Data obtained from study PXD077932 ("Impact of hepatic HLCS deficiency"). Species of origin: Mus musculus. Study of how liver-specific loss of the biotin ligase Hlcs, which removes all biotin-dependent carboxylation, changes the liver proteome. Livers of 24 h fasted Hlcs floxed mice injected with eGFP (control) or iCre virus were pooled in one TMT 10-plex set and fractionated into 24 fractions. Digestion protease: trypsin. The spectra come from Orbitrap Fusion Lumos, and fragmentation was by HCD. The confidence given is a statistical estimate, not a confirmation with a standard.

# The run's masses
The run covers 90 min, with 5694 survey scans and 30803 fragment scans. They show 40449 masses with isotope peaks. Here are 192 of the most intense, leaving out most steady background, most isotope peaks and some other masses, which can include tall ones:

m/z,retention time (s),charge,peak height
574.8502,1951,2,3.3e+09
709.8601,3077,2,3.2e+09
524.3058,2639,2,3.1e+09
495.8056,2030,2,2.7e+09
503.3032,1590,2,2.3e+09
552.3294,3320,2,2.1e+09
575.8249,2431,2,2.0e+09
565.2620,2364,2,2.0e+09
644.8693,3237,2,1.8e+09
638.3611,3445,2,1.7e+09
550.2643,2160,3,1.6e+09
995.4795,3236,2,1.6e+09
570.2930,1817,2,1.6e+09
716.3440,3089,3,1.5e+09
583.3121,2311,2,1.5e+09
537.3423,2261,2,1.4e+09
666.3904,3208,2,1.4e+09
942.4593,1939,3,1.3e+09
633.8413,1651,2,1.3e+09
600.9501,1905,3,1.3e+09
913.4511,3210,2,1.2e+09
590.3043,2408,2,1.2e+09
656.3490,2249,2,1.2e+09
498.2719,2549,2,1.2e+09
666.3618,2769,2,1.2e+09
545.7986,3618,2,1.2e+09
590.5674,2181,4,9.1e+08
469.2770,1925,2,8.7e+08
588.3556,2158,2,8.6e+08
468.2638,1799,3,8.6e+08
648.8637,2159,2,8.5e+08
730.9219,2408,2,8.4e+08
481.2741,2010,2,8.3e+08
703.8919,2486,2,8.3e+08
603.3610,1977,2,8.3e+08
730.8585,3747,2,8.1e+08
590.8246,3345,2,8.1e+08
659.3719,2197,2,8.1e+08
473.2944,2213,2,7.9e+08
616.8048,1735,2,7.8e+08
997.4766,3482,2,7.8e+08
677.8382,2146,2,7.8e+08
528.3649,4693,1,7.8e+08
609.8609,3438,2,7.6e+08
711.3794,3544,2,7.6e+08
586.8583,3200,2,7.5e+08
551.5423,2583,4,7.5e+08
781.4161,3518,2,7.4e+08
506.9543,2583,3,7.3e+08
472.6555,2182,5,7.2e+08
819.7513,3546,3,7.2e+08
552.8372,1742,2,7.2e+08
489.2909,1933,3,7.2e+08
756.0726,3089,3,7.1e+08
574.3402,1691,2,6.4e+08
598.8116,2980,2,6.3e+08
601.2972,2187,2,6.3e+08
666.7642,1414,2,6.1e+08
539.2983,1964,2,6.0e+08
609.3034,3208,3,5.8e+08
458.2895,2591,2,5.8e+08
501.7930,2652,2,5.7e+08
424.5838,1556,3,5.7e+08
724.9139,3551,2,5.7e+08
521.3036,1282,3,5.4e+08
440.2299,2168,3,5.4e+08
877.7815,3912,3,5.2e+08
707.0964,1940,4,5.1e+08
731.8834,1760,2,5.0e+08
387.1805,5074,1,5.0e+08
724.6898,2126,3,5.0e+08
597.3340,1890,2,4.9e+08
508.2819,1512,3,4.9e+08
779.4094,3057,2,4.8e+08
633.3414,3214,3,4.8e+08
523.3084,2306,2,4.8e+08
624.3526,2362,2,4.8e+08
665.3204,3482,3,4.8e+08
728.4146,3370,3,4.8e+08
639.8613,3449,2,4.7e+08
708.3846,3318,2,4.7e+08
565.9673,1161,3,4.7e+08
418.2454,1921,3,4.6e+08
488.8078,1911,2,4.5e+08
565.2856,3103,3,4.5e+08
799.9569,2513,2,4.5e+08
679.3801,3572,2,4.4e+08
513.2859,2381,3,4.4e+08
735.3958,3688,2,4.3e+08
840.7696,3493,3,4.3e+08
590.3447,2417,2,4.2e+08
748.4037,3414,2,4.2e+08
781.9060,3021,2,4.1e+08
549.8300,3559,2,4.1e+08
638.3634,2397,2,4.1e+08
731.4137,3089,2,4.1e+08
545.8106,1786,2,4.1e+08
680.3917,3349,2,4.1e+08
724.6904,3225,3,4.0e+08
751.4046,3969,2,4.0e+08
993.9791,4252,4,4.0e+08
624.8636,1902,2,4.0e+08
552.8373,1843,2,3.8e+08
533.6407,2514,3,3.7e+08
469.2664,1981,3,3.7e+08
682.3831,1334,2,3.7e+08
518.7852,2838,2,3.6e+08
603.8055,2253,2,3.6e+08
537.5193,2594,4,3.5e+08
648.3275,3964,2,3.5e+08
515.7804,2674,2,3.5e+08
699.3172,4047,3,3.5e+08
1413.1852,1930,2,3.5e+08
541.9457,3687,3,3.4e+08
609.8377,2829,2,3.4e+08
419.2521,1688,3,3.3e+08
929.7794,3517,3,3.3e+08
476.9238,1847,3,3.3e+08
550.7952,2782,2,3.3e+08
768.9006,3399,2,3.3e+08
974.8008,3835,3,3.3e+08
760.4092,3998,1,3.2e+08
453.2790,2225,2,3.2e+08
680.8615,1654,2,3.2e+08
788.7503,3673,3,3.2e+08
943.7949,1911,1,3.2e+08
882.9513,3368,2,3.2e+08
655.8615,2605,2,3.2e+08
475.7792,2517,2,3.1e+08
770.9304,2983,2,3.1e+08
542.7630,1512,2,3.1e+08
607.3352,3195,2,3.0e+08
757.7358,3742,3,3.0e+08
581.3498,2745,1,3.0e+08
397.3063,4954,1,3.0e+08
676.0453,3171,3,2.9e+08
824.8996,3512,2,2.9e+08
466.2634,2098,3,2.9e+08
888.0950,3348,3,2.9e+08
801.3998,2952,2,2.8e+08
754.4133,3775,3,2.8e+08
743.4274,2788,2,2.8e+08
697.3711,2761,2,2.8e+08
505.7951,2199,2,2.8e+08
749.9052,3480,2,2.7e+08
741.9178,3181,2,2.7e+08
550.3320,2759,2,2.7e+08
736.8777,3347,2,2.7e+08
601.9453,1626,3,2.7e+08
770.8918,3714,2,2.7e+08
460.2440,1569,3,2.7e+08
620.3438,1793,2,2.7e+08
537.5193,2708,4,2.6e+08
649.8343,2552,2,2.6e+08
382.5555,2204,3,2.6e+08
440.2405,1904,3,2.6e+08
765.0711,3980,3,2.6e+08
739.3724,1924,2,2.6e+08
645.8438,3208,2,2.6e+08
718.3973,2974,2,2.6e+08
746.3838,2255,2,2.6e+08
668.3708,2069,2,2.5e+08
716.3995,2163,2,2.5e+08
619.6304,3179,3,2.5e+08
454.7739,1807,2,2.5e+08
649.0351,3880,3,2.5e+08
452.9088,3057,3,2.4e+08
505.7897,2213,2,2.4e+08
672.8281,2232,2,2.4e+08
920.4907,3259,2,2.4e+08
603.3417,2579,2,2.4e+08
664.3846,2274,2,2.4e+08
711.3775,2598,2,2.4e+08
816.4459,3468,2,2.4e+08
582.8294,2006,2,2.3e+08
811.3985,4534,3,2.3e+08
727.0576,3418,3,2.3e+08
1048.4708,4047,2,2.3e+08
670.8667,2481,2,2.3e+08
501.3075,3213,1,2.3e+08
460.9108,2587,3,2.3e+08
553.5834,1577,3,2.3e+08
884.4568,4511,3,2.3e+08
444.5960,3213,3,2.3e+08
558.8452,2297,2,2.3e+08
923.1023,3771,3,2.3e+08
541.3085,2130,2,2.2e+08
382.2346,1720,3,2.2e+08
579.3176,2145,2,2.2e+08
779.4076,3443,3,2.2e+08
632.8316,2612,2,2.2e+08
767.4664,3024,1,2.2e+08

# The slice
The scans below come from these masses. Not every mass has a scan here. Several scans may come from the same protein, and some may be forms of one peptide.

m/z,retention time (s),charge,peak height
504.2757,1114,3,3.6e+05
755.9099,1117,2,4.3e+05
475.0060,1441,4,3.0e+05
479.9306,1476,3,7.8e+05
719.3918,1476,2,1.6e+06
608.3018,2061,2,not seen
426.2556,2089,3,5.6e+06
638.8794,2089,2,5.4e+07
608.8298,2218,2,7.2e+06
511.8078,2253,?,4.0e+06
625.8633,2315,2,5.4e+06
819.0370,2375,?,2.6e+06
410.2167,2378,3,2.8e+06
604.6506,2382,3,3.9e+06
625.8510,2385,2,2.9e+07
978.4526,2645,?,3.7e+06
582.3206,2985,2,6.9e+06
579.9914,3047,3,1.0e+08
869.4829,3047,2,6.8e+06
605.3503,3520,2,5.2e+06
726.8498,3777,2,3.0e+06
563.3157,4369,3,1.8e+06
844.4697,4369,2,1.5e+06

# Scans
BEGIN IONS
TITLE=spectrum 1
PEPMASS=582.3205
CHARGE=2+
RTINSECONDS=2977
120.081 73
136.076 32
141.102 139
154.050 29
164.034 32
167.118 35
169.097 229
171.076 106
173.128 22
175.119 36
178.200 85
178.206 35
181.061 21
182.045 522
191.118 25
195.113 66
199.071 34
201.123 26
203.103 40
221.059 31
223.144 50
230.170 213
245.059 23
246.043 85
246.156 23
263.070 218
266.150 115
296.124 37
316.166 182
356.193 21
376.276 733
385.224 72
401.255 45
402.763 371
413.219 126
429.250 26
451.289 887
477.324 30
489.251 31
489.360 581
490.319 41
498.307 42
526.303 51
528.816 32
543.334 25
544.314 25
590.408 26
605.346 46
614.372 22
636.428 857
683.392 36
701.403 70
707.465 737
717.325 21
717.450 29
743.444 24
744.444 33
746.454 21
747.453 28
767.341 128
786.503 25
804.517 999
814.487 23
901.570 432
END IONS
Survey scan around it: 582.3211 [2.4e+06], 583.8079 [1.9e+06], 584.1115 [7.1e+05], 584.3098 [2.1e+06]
Annotated peaks: 120.08 [immonium F]; 141.10 [int PA-CO]; 167.12 [int PP-CO]; 169.10 [int PA]; 195.11 [int PP]; 199.07 [b2-CH4SO]; 230.17 [cleaved tag]; 245.06 [b2-H2O]; 263.07 [b2]; 266.15 [int PPA]; 296.12 [b3-CH4SO]; 316.17 [int PAF]; 376.28 [y1]; 402.76 [y5++]; 413.22 [int PPAF]; 429.25 [int PAFI]; 451.29 [y6++]; 489.36 [y2]; 526.30 [int PPAFI]; 636.43 [y3]; 707.47 [y4]; 804.52 [y5]; 901.57 [y6]
Candidate: DM[Oxidation]PPAFIK[TMT6plex] (0.99)

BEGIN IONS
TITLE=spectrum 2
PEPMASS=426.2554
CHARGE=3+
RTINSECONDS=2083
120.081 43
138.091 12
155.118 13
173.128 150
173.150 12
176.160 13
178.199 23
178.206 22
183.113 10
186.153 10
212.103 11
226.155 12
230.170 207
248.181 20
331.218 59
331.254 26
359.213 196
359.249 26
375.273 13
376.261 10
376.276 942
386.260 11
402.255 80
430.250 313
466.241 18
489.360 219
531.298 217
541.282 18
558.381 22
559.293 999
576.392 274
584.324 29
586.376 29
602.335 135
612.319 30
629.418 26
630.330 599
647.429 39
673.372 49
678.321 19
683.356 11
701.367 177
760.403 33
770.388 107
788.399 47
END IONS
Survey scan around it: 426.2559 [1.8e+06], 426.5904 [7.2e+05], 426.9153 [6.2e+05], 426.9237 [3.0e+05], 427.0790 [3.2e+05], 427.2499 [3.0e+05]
Annotated peaks: 230.17 [cleaved tag]; 331.22 [a1]; 359.21 [b1]; 359.25 [y1-NH3]; 376.28 [y1]; 402.26 [a2]; 430.25 [b2]; 489.36 [y2]; 531.30 [a3]; 541.28 [b3-H2O]; 558.38 [y3-H2O]; 559.29 [b3]; 576.39 [y3]; 602.34 [a4]; 612.32 [b4-H2O]; 629.42 [y4-H2O]; 630.33 [b4]; 647.43 [y4]; 673.37 [a5]; 683.36 [b5-H2O]; 701.37 [b5]; 760.40 [a6]; 770.39 [b6-H2O]; 788.40 [b6]
Candidate: [TMT6plex]-EAEAASIK[TMT6plex] (0.99)

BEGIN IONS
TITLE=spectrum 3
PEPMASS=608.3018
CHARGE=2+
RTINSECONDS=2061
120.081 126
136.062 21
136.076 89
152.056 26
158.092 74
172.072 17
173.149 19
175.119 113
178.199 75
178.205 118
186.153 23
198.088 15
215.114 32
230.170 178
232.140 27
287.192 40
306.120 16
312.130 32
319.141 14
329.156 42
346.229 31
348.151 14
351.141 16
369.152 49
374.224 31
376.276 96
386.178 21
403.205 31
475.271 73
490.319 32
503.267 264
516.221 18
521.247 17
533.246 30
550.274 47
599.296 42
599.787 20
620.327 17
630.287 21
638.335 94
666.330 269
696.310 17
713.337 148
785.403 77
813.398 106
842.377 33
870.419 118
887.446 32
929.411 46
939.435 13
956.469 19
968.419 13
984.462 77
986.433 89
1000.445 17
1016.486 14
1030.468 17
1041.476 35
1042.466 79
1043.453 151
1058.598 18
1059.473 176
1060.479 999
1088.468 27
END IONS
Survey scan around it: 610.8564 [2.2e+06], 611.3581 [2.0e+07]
Annotated peaks: 120.08 [immonium F]; 136.08 [immonium Y]; 158.09 [y1-NH3]; 172.07 [int GN]; 175.12 [y1]; 215.11 [y2-NH3]; 230.17 [cleaved tag]; 232.14 [y2]; 287.19 [b1]; 319.14 [int FGN]; 329.16 [y3-NH3]; 346.23 [a2]; 374.22 [b2]; 386.18 [y4-NH3]; 403.21 [y4]; 475.27 [a3]; 503.27 [b3]; 533.25 [y5-NH3]; 550.27 [y5]; 599.30 [prec-H2O++]; 599.79 [prec-NH3++]; 638.34 [a4]; 666.33 [b4]; 696.31 [y6-NH3]; 713.34 [y6]; 785.40 [a5]; 813.40 [b5]; 842.38 [y7]; 870.42 [b6]; 929.41 [y8]; 956.47 [a7]; 984.46 [b7]; 1041.48 [b8]
Candidate: [TMT6plex]-GSEYFGNGR (0.99)

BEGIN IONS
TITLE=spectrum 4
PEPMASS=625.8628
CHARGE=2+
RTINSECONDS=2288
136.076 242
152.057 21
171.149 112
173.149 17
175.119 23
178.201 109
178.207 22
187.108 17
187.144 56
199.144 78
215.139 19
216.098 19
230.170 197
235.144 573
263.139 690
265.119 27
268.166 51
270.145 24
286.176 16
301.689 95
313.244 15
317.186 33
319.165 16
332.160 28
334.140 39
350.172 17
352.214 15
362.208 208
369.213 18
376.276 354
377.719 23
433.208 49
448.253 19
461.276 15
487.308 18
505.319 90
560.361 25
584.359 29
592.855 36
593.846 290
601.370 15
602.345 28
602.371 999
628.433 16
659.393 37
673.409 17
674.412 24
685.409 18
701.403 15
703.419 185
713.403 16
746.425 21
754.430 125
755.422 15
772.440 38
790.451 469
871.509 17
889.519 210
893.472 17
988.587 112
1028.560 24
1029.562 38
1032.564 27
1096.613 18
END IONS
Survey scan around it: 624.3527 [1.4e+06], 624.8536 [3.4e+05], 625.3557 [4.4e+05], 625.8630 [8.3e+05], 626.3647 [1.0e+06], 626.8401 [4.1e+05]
Annotated peaks: 136.08 [immonium Y]; 171.15 [int VV-CO]; 187.11 [int VS]; 199.14 [int VV]; 230.17 [cleaved tag]; 235.14 [a2]; 263.14 [b2]; 268.17 [int VVS-H2O]; 286.18 [int VVS]; 352.21 [y4++]; 362.21 [b3]; 376.28 [y1]; 461.28 [b4]; 487.31 [y2-H2O]; 505.32 [y2]; 584.36 [y3-H2O]; 602.37 [y3]; 685.41 [y4-H2O]; 703.42 [y4]; 772.44 [y5-H2O]; 790.45 [y5]; 871.51 [y6-H2O]; 889.52 [y6]; 988.59 [y7]
Candidate: YVVVSTPEK[TMT6plex] (0.99)

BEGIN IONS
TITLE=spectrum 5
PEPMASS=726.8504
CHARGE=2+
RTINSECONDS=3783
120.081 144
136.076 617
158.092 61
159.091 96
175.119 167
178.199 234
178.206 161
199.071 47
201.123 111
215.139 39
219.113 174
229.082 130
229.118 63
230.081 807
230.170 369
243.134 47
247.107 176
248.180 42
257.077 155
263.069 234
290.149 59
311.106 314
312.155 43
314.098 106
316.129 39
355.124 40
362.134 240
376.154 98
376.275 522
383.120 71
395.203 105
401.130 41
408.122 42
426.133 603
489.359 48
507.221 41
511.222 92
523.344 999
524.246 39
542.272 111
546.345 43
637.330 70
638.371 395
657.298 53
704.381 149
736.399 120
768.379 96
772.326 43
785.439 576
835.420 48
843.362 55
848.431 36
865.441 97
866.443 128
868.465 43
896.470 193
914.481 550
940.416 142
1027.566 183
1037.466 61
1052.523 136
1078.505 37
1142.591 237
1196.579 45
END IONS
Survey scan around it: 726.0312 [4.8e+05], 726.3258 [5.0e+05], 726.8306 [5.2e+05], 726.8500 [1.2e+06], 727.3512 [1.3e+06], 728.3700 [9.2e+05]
Annotated peaks: 120.08 [immonium F]; 136.08 [immonium Y]; 201.12 [int DI-CO]; 215.14 [int IE-CO]; 229.12 [int DI]; 230.17 [cleaved tag]; 243.13 [int IE]; 247.11 [b2-CH4SO]; 263.07 [int M[Oxidation]D]; 311.11 [b2]; 362.13 [b3-CH4SO]; 376.15 [int M[Oxidation]DI]; 376.28 [y1]; 408.12 [b3-H2O]; 426.13 [b3]; 523.34 [y2]; 638.37 [y3]; 785.44 [y4]; 896.47 [y5-H2O]; 914.48 [y5]; 1027.57 [y6]; 1142.59 [y7]
Candidate: YM[Oxidation]DIEFDFK[TMT6plex] (0.99)

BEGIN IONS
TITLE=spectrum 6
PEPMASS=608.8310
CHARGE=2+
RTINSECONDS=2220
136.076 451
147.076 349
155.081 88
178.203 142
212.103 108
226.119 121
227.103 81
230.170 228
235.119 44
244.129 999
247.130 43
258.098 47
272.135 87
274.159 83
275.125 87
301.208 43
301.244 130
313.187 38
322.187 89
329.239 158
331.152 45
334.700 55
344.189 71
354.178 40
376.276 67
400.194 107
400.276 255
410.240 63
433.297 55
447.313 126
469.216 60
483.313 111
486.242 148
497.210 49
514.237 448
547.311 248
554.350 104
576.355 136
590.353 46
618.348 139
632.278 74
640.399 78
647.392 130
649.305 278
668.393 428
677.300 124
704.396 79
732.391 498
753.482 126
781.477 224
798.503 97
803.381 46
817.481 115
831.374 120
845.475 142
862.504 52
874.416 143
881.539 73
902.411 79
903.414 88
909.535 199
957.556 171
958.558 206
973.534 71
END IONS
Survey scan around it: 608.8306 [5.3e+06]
Annotated peaks: 147.08 [y1]; 226.12 [y2-H2O]; 227.10 [y2-NH3]; 230.17 [cleaved tag]; 244.13 [y2]; 301.24 [a1]; 329.24 [b1]; 354.18 [y3-H2O]; 400.28 [b2]; 483.31 [b3-CH4SO]; 547.31 [b3]; 554.35 [b4-CH4SO]; 590.35 [a4]; 618.35 [b4]; 668.39 [b5-CH4SO]; 704.40 [a5]; 732.39 [b5]; 781.48 [b6-CH4SO]; 817.48 [a6]; 845.48 [b6]; 909.54 [b7-CH4SO]; 973.53 [b7]
Candidate: [TMT6plex]-VAM[Oxidation]ANIQPQ (0.99)

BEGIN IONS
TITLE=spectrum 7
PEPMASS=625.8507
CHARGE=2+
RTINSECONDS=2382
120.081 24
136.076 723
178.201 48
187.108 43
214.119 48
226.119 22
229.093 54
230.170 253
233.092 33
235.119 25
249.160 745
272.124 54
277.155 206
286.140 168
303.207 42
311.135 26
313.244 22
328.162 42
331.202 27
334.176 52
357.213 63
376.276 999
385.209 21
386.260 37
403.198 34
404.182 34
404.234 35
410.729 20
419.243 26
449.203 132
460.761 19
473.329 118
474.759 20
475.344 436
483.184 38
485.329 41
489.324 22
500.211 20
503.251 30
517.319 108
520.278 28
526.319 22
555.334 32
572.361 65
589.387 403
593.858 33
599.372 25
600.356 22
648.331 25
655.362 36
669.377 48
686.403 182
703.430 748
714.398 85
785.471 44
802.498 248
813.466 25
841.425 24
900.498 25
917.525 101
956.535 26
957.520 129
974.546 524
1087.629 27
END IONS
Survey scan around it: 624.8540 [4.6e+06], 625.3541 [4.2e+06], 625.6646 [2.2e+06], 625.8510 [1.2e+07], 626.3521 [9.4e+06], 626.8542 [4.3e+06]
Annotated peaks: 136.08 [immonium Y]; 214.12 [int VN]; 229.09 [int NN]; 230.17 [cleaved tag]; 249.16 [a2]; 272.12 [int GDV]; 277.16 [b2]; 286.14 [int LGD]; 328.16 [int VNN]; 334.18 [b3]; 376.28 [y1]; 385.21 [int LGDV]; 449.20 [b4]; 475.34 [y2]; 572.36 [y3-NH3]; 589.39 [y3]; 686.40 [y4-NH3]; 703.43 [y4]; 785.47 [y5-NH3]; 802.50 [y5]; 900.50 [y6-NH3]; 917.53 [y6]; 956.54 [y7-H2O]; 957.52 [y7-NH3]; 974.55 [y7]; 1087.63 [y8]
Candidate: YLGDVNNVK[TMT6plex] (0.99)

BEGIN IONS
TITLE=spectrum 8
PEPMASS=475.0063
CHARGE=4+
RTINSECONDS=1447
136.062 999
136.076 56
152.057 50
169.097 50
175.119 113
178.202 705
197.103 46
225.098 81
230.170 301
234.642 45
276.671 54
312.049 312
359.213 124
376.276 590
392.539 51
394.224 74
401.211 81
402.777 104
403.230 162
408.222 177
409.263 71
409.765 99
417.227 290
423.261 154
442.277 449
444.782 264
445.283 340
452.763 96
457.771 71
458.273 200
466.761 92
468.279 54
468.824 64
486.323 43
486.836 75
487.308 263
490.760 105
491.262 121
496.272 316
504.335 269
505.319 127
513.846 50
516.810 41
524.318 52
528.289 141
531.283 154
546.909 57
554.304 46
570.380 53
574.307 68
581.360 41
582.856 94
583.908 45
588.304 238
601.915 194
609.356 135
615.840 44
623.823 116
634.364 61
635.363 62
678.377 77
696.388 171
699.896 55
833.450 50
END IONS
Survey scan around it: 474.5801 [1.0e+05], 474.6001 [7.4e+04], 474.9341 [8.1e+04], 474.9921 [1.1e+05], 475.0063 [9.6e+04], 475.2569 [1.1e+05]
Annotated peaks: 230.17 [cleaved tag]; 359.21 [b1]; 376.28 [y1]; 392.54 [b8+++]; 401.21 [y8+++]; 408.22 [b5-H2O++]; 417.23 [b5++]; 466.76 [b6++]; 468.28 [a2]; 486.32 [y2-H2O]; 487.31 [y2-NH3]; 496.27 [b2]; 504.34 [y2]; 531.28 [b7++]; 581.36 [a3]; 588.30 [b8++]; 609.36 [b3]; 623.82 [b9++]; 678.38 [b4-H2O]; 696.39 [b4]; 833.45 [b5]
Candidate: [TMT6plex]-EHISHVENAM[Oxidation]QK[TMT6plex] (0.99)

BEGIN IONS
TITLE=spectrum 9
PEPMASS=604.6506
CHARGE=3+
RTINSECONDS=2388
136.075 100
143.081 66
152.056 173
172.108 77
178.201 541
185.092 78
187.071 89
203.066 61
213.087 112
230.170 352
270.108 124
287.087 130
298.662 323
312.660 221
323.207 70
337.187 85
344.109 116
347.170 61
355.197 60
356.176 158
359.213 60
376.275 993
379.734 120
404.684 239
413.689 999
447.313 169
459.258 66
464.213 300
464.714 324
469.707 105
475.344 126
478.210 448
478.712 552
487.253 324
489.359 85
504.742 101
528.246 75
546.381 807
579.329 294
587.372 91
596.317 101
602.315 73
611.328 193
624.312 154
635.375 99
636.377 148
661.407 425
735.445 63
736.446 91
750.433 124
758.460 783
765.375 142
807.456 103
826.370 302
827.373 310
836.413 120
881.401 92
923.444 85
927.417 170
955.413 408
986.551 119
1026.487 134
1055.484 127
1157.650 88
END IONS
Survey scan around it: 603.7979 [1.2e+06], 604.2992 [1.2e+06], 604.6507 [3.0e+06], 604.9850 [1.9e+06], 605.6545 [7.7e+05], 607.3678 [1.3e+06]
Annotated peaks: 185.09 [int PD-CO]; 203.07 [int SD]; 213.09 [int PD]; 230.17 [cleaved tag]; 270.11 [int PDG]; 312.66 [b3++]; 347.17 [b4-H2O++]; 356.18 [b4++]; 376.28 [y1]; 379.73 [y5++]; 404.68 [b5-H2O++]; 413.69 [b5++]; 459.26 [a2]; 478.21 [b6++]; 487.25 [b2]; 489.36 [y2]; 546.38 [y3]; 596.32 [a3]; 624.31 [b3]; 661.41 [y4]; 758.46 [y5]; 826.37 [b5]; 827.37 [b5 M+1]; 927.42 [a6]; 955.41 [b6]
Candidate: [TMT6plex]-PC[Carbamidomethyl]HSDEVPDGIK[TMT6plex] (0.99)

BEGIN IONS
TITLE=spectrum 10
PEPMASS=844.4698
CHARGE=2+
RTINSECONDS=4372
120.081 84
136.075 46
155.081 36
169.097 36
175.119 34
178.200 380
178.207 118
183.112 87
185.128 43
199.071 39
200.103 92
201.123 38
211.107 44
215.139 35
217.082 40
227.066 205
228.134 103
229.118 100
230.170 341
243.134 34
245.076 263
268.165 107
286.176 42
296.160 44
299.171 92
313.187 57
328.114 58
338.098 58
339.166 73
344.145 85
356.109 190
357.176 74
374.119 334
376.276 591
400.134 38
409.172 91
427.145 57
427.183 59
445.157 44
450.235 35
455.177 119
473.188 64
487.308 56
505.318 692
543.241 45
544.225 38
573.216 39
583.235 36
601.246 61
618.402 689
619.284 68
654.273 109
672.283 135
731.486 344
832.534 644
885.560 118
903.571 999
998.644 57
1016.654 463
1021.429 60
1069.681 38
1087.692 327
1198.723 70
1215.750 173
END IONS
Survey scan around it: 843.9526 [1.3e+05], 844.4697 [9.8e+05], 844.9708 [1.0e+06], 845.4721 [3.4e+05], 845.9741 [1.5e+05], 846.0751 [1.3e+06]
Annotated peaks: 185.13 [int AI]; 200.10 [int QA]; 201.12 [int EV-CO]; 211.11 [int EV-H2O]; 215.14 [int TL]; 217.08 [a2]; 227.07 [b2-H2O]; 228.13 [int VQ]; 229.12 [int EV]; 230.17 [cleaved tag]; 243.13 [int IE]; 245.08 [b2]; 268.17 [int IAT-H2O]; 286.18 [int IAT]; 299.17 [int VQA]; 313.19 [int QAI]; 339.17 [int EVQ-H2O]; 344.15 [int DEV]; 356.11 [b3-H2O]; 357.18 [int EVQ]; 374.12 [b3]; 376.28 [y1]; 455.18 [b4-H2O]; 473.19 [b4]; 487.31 [y2-H2O]; 505.32 [y2]; 583.24 [b5-H2O]; 601.25 [b5]; 618.40 [y3]; 654.27 [b6-H2O]; 672.28 [b6]; 731.49 [y4]; 832.53 [y5]; 885.56 [y6-H2O]; 903.57 [y6]; 998.64 [y7-H2O]; 1016.65 [y7]; 1069.68 [y8-H2O]; 1087.69 [y8]; 1198.72 [y9-NH3]; 1215.75 [y9]
Candidate: EDEVQAIATLIEK[TMT6plex] (0.99)

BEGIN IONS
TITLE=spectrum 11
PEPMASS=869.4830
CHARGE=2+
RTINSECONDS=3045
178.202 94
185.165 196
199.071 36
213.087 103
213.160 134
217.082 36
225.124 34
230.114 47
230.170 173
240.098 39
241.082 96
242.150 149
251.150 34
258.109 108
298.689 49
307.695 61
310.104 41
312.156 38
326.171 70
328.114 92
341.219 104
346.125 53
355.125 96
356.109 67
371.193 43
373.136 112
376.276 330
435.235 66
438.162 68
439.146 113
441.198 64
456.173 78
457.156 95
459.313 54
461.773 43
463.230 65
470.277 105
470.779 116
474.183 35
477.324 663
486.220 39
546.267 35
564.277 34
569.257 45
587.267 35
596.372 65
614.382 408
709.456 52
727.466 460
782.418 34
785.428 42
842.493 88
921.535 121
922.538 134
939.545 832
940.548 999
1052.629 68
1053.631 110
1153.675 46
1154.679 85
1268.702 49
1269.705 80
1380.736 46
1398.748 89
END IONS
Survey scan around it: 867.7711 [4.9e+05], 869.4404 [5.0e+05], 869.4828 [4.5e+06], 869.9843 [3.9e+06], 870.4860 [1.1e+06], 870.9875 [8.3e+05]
Annotated peaks: 185.17 [a2]; 199.07 [int DT-H2O]; 213.09 [int PD]; 213.16 [b2]; 217.08 [int DT]; 230.11 [int QE-CO]; 230.17 [cleaved tag]; 240.10 [int QE-H2O]; 242.15 [int LQ]; 251.15 [int LH]; 258.11 [int QE]; 326.17 [int LPD]; 328.11 [int EDT-H2O]; 341.22 [b3]; 346.13 [int EDT]; 355.13 [int QED-H2O]; 371.19 [int LQE]; 373.14 [int QED]; 376.28 [y1]; 459.31 [y2-H2O]; 463.23 [int PDLH]; 470.28 [y6++]; 470.78 [y6++ M+1]; 474.18 [int QEDT]; 477.32 [y2]; 486.22 [int LQED]; 564.28 [int PDLHT]; 596.37 [y3-H2O]; 614.38 [y3]; 709.46 [y4-H2O]; 727.47 [y4]; 842.49 [y5]; 921.54 [y6-H2O]; 922.54 [y6-H2O M+1]; 939.55 [y6]; 1052.63 [y7]; 1153.68 [y8]; 1268.70 [y9]
Candidate: VLQEDTLPDLHTK[TMT6plex] (0.99)

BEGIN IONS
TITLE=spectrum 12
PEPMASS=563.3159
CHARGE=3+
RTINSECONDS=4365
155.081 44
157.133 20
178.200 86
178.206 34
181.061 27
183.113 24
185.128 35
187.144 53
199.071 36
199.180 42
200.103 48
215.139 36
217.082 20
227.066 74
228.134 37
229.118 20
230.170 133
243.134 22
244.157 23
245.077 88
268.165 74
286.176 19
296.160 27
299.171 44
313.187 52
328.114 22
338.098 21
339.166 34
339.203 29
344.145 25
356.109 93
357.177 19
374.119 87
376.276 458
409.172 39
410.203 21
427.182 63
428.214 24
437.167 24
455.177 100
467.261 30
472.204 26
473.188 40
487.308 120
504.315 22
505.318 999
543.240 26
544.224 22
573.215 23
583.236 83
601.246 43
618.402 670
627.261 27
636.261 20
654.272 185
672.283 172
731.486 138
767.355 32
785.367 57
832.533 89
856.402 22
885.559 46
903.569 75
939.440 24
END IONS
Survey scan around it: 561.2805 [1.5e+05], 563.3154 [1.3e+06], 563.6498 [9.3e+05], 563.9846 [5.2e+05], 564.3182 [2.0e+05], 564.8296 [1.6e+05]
Same neutral mass as scan 10, in a different charge state and at about the same time. Recurring here: that scan's b5, b6, y1, y2, y3, y4, y5 and y6.
Annotated peaks: 157.13 [int AI-CO]; 185.13 [int AI]; 187.14 [int TL-CO]; 200.10 [int QA]; 215.14 [int TL]; 217.08 [a2]; 227.07 [b2-H2O]; 228.13 [int VQ]; 229.12 [int EV]; 230.17 [cleaved tag]; 243.13 [int IE]; 244.16 [y2-H2O++]; 245.08 [b2]; 268.17 [int IAT-H2O]; 286.18 [int IAT]; 299.17 [int VQA]; 313.19 [int QAI]; 339.17 [int EVQ-H2O]; 344.15 [int DEV]; 356.11 [b3-H2O]; 357.18 [int EVQ]; 374.12 [b3]; 376.28 [y1]; 428.21 [int EVQA]; 455.18 [b4-H2O]; 472.20 [int DEVQ]; 473.19 [b4]; 487.31 [y2-H2O]; 505.32 [y2]; 583.24 [b5-H2O]; 601.25 [b5]; 618.40 [y3]; 654.27 [b6-H2O]; 672.28 [b6]; 731.49 [y4]; 767.36 [b7-H2O]; 785.37 [b7]; 832.53 [y5]; 856.40 [b8]; 885.56 [y6-H2O]; 903.57 [y6]; 939.44 [b9-H2O]
Candidate: EDEVQAIATLIEK[TMT6plex] (0.99)

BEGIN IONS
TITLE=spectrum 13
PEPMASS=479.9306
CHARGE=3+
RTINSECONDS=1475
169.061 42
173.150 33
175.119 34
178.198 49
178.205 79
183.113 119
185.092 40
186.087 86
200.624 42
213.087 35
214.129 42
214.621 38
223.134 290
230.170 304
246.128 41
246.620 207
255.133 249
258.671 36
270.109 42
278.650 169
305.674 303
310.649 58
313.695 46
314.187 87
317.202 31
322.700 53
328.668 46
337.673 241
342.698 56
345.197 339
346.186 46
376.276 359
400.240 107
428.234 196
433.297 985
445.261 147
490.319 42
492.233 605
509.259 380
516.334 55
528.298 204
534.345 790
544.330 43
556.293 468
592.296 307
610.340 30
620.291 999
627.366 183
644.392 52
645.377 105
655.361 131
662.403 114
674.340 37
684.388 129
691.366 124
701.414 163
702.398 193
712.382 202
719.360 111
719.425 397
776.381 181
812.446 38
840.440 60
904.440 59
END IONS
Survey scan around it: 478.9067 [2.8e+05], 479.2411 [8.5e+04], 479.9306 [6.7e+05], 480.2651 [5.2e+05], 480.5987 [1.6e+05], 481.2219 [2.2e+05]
Annotated peaks: 186.09 [int GQ]; 230.17 [cleaved tag]; 258.67 [y3-H2O++]; 317.20 [a1]; 322.70 [y4-H2O++]; 345.20 [b1]; 376.28 [y1]; 428.23 [b2-CH4SO]; 433.30 [y2]; 492.23 [b2]; 516.33 [y3-H2O]; 534.35 [y3]; 556.29 [b3-CH4SO]; 592.30 [a3]; 620.29 [b3]; 644.39 [y4-H2O]; 645.38 [y4-NH3]; 655.36 [b4-CH4SO]; 662.40 [y4]; 691.37 [a4]; 701.41 [y5-H2O]; 702.40 [y5-NH3]; 712.38 [b5-CH4SO]; 719.36 [b4]; 719.43 [y5]; 776.38 [b5]; 840.44 [b6-CH4SO]; 904.44 [b6]
Candidate: [TMT6plex]-DM[Oxidation]QVGQTGK[TMT6plex] (0.99)

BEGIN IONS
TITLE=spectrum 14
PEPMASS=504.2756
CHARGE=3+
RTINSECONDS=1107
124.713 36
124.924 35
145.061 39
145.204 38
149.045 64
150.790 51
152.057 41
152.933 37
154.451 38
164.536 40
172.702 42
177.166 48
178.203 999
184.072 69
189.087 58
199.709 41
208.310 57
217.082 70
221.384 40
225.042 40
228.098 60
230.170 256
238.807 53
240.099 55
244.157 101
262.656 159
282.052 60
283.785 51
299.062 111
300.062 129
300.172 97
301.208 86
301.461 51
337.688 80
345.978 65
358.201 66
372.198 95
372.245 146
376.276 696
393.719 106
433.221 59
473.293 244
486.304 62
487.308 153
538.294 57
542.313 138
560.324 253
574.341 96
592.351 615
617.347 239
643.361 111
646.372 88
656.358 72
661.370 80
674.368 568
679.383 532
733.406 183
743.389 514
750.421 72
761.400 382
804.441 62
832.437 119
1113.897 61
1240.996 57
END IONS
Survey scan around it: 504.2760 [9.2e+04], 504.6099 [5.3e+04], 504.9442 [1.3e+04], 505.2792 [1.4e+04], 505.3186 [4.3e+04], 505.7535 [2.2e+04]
Annotated peaks: 145.06 [int SG]; 189.09 [int TS]; 217.08 [int SE]; 230.17 [cleaved tag]; 244.16 [y2-H2O++]; 301.21 [b1]; 372.25 [b2]; 376.28 [y1]; 473.29 [b3]; 487.31 [y2-H2O]; 542.31 [b4-H2O]; 560.32 [b4]; 574.34 [y3-H2O]; 592.35 [y3]; 617.35 [b5]; 646.37 [a6]; 656.36 [b6-H2O]; 661.37 [y4-H2O]; 674.37 [b6]; 679.38 [y4]; 733.41 [a7]; 743.39 [b7-H2O]; 750.42 [y5]; 761.40 [b7]; 804.44 [a8]; 832.44 [b8]
Candidate: [TMT6plex]-AATSGGSASSEK[TMT6plex] (0.99)

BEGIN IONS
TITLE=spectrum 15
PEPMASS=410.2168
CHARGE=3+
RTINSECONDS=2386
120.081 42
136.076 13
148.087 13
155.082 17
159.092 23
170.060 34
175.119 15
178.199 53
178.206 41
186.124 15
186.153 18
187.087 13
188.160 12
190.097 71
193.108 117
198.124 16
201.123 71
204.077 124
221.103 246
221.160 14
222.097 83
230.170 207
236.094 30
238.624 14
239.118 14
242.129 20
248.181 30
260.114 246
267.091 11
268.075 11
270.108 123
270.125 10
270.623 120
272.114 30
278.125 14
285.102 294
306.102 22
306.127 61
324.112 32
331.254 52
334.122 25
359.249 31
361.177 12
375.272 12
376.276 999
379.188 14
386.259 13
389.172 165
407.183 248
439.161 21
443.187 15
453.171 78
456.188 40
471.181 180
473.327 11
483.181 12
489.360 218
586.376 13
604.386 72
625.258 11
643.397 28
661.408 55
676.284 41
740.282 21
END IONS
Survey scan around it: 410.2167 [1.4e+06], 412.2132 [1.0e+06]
Annotated peaks: 155.08 [int PG]; 159.09 [immonium W]; 221.10 [b2-CH4SO]; 230.17 [cleaved tag]; 236.09 [b3++]; 267.09 [b2-H2O]; 270.11 [int PGD]; 285.10 [b2]; 306.13 [int M[Oxidation]W-CO]; 334.12 [int M[Oxidation]W]; 359.25 [y1-NH3]; 376.28 [y1]; 407.18 [b3-CH4SO]; 443.19 [a3]; 453.17 [b3-H2O]; 456.19 [int WPGD]; 471.18 [b3]; 489.36 [y2]; 586.38 [y3-H2O]; 604.39 [y3]; 625.26 [b5]; 643.40 [y4-H2O]; 661.41 [y4]; 676.28 [b6-CH4SO]; 740.28 [b6]
Candidate: HM[Oxidation]WPGDIK[TMT6plex] (0.95)

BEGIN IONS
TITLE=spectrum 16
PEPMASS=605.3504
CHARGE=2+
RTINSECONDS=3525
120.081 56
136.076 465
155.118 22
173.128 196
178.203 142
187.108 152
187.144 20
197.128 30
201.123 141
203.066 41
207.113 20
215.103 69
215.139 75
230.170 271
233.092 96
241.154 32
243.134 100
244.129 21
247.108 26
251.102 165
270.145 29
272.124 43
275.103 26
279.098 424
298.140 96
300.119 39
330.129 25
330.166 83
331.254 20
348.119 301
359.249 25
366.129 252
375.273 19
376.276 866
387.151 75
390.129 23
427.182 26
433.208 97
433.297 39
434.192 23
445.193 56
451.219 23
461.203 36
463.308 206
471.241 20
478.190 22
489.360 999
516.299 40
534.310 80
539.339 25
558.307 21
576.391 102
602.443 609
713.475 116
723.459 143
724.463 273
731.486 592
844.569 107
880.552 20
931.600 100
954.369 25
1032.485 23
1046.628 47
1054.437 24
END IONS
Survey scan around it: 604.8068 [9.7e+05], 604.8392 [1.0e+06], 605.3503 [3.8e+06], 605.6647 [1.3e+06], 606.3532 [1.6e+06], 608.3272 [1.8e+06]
Annotated peaks: 136.08 [immonium Y]; 173.13 [int SL-CO]; 201.12 [int SL]; 203.07 [int DS]; 215.14 [int LE-CO]; 230.17 [cleaved tag]; 243.13 [int LE]; 251.10 [a2]; 279.10 [b2]; 330.17 [int SLE]; 348.12 [b3-H2O]; 359.25 [y1-NH3]; 366.13 [b3]; 376.28 [y1]; 445.19 [int DSLE]; 461.20 [b4-H2O]; 489.36 [y2]; 602.44 [y3]; 713.48 [y4-H2O]; 731.49 [y4]; 844.57 [y5]; 931.60 [y6]; 1046.63 [y7]
Candidate: YDSLEILK[TMT6plex] (0.99)

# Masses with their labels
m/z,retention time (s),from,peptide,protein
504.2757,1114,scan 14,[TMT6plex]-AATSGGSASSEK[TMT6plex],Etfa
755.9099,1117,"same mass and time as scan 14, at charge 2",[TMT6plex]-AATSGGSASSEK[TMT6plex],Etfa
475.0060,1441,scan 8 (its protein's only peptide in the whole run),[TMT6plex]-EHISHVENAM[Oxidation]QK[TMT6plex],Txndc11 (rests on one peptide)
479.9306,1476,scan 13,[TMT6plex]-DM[Oxidation]QVGQTGK[TMT6plex],Etfa
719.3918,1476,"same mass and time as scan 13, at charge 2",[TMT6plex]-DM[Oxidation]QVGQTGK[TMT6plex],Etfa
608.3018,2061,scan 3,[TMT6plex]-GSEYFGNGR,Amy2a5
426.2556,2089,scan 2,[TMT6plex]-EAEAASIK[TMT6plex],Vcl
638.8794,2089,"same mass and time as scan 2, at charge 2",[TMT6plex]-EAEAASIK[TMT6plex],Vcl
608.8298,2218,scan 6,[TMT6plex]-VAM[Oxidation]ANIQPQ,Vcl
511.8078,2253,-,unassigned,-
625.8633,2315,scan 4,YVVVSTPEK[TMT6plex],Bsg
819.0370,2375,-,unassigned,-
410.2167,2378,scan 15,HM[Oxidation]WPGDIK[TMT6plex],Amy2a5 (or a close relative)
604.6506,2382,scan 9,[TMT6plex]-PC[Carbamidomethyl]HSDEVPDGIK[TMT6plex],Ero1a
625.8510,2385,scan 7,YLGDVNNVK[TMT6plex],Enpp1
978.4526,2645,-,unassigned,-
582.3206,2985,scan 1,DM[Oxidation]PPAFIK[TMT6plex],Vcl
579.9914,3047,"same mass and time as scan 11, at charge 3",VLQEDTLPDLHTK[TMT6plex],Bsg
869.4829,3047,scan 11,VLQEDTLPDLHTK[TMT6plex],Bsg
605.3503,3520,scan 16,YDSLEILK[TMT6plex],Enpp1
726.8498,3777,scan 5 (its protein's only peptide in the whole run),YM[Oxidation]DIEFDFK[TMT6plex],Myo1b (or a close relative) (rests on one peptide)
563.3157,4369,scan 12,EDEVQAIATLIEK[TMT6plex],Ccdc43
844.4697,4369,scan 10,EDEVQAIATLIEK[TMT6plex],Ccdc43

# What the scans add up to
- Scans 1, 2 and 6: 3 peptides of Vinculin (Vcl, Q64727). These scans cover residues 73-80, 739-747 and 1040-1047 of its 1066 residues.
- Scans 3 and 15: 2 peptides of Pancreatic alpha-amylase 2a5 (Amy2a5, P00688). These scans cover residues 213-220 and 256-264 of its 508 residues. 1 of the peptides could also come from a close relative.
- Scans 4 and 11: 2 peptides of Basigin (Bsg, P18572). These scans cover residues 177-189 and 278-286 of its 389 residues.
- Scans 7 and 16: 2 peptides of Ectonucleotide pyrophosphatase/phosphodiesterase family member 1 (Enpp1, P06802). These scans cover residues 422-430 and 788-795 of its 906 residues.
- Scans 13 and 14: 2 peptides of Electron transfer flavoprotein subunit alpha, mitochondrial (Etfa, Q99LC5). These scans cover residues 176-187 and 260-268 of its 333 residues.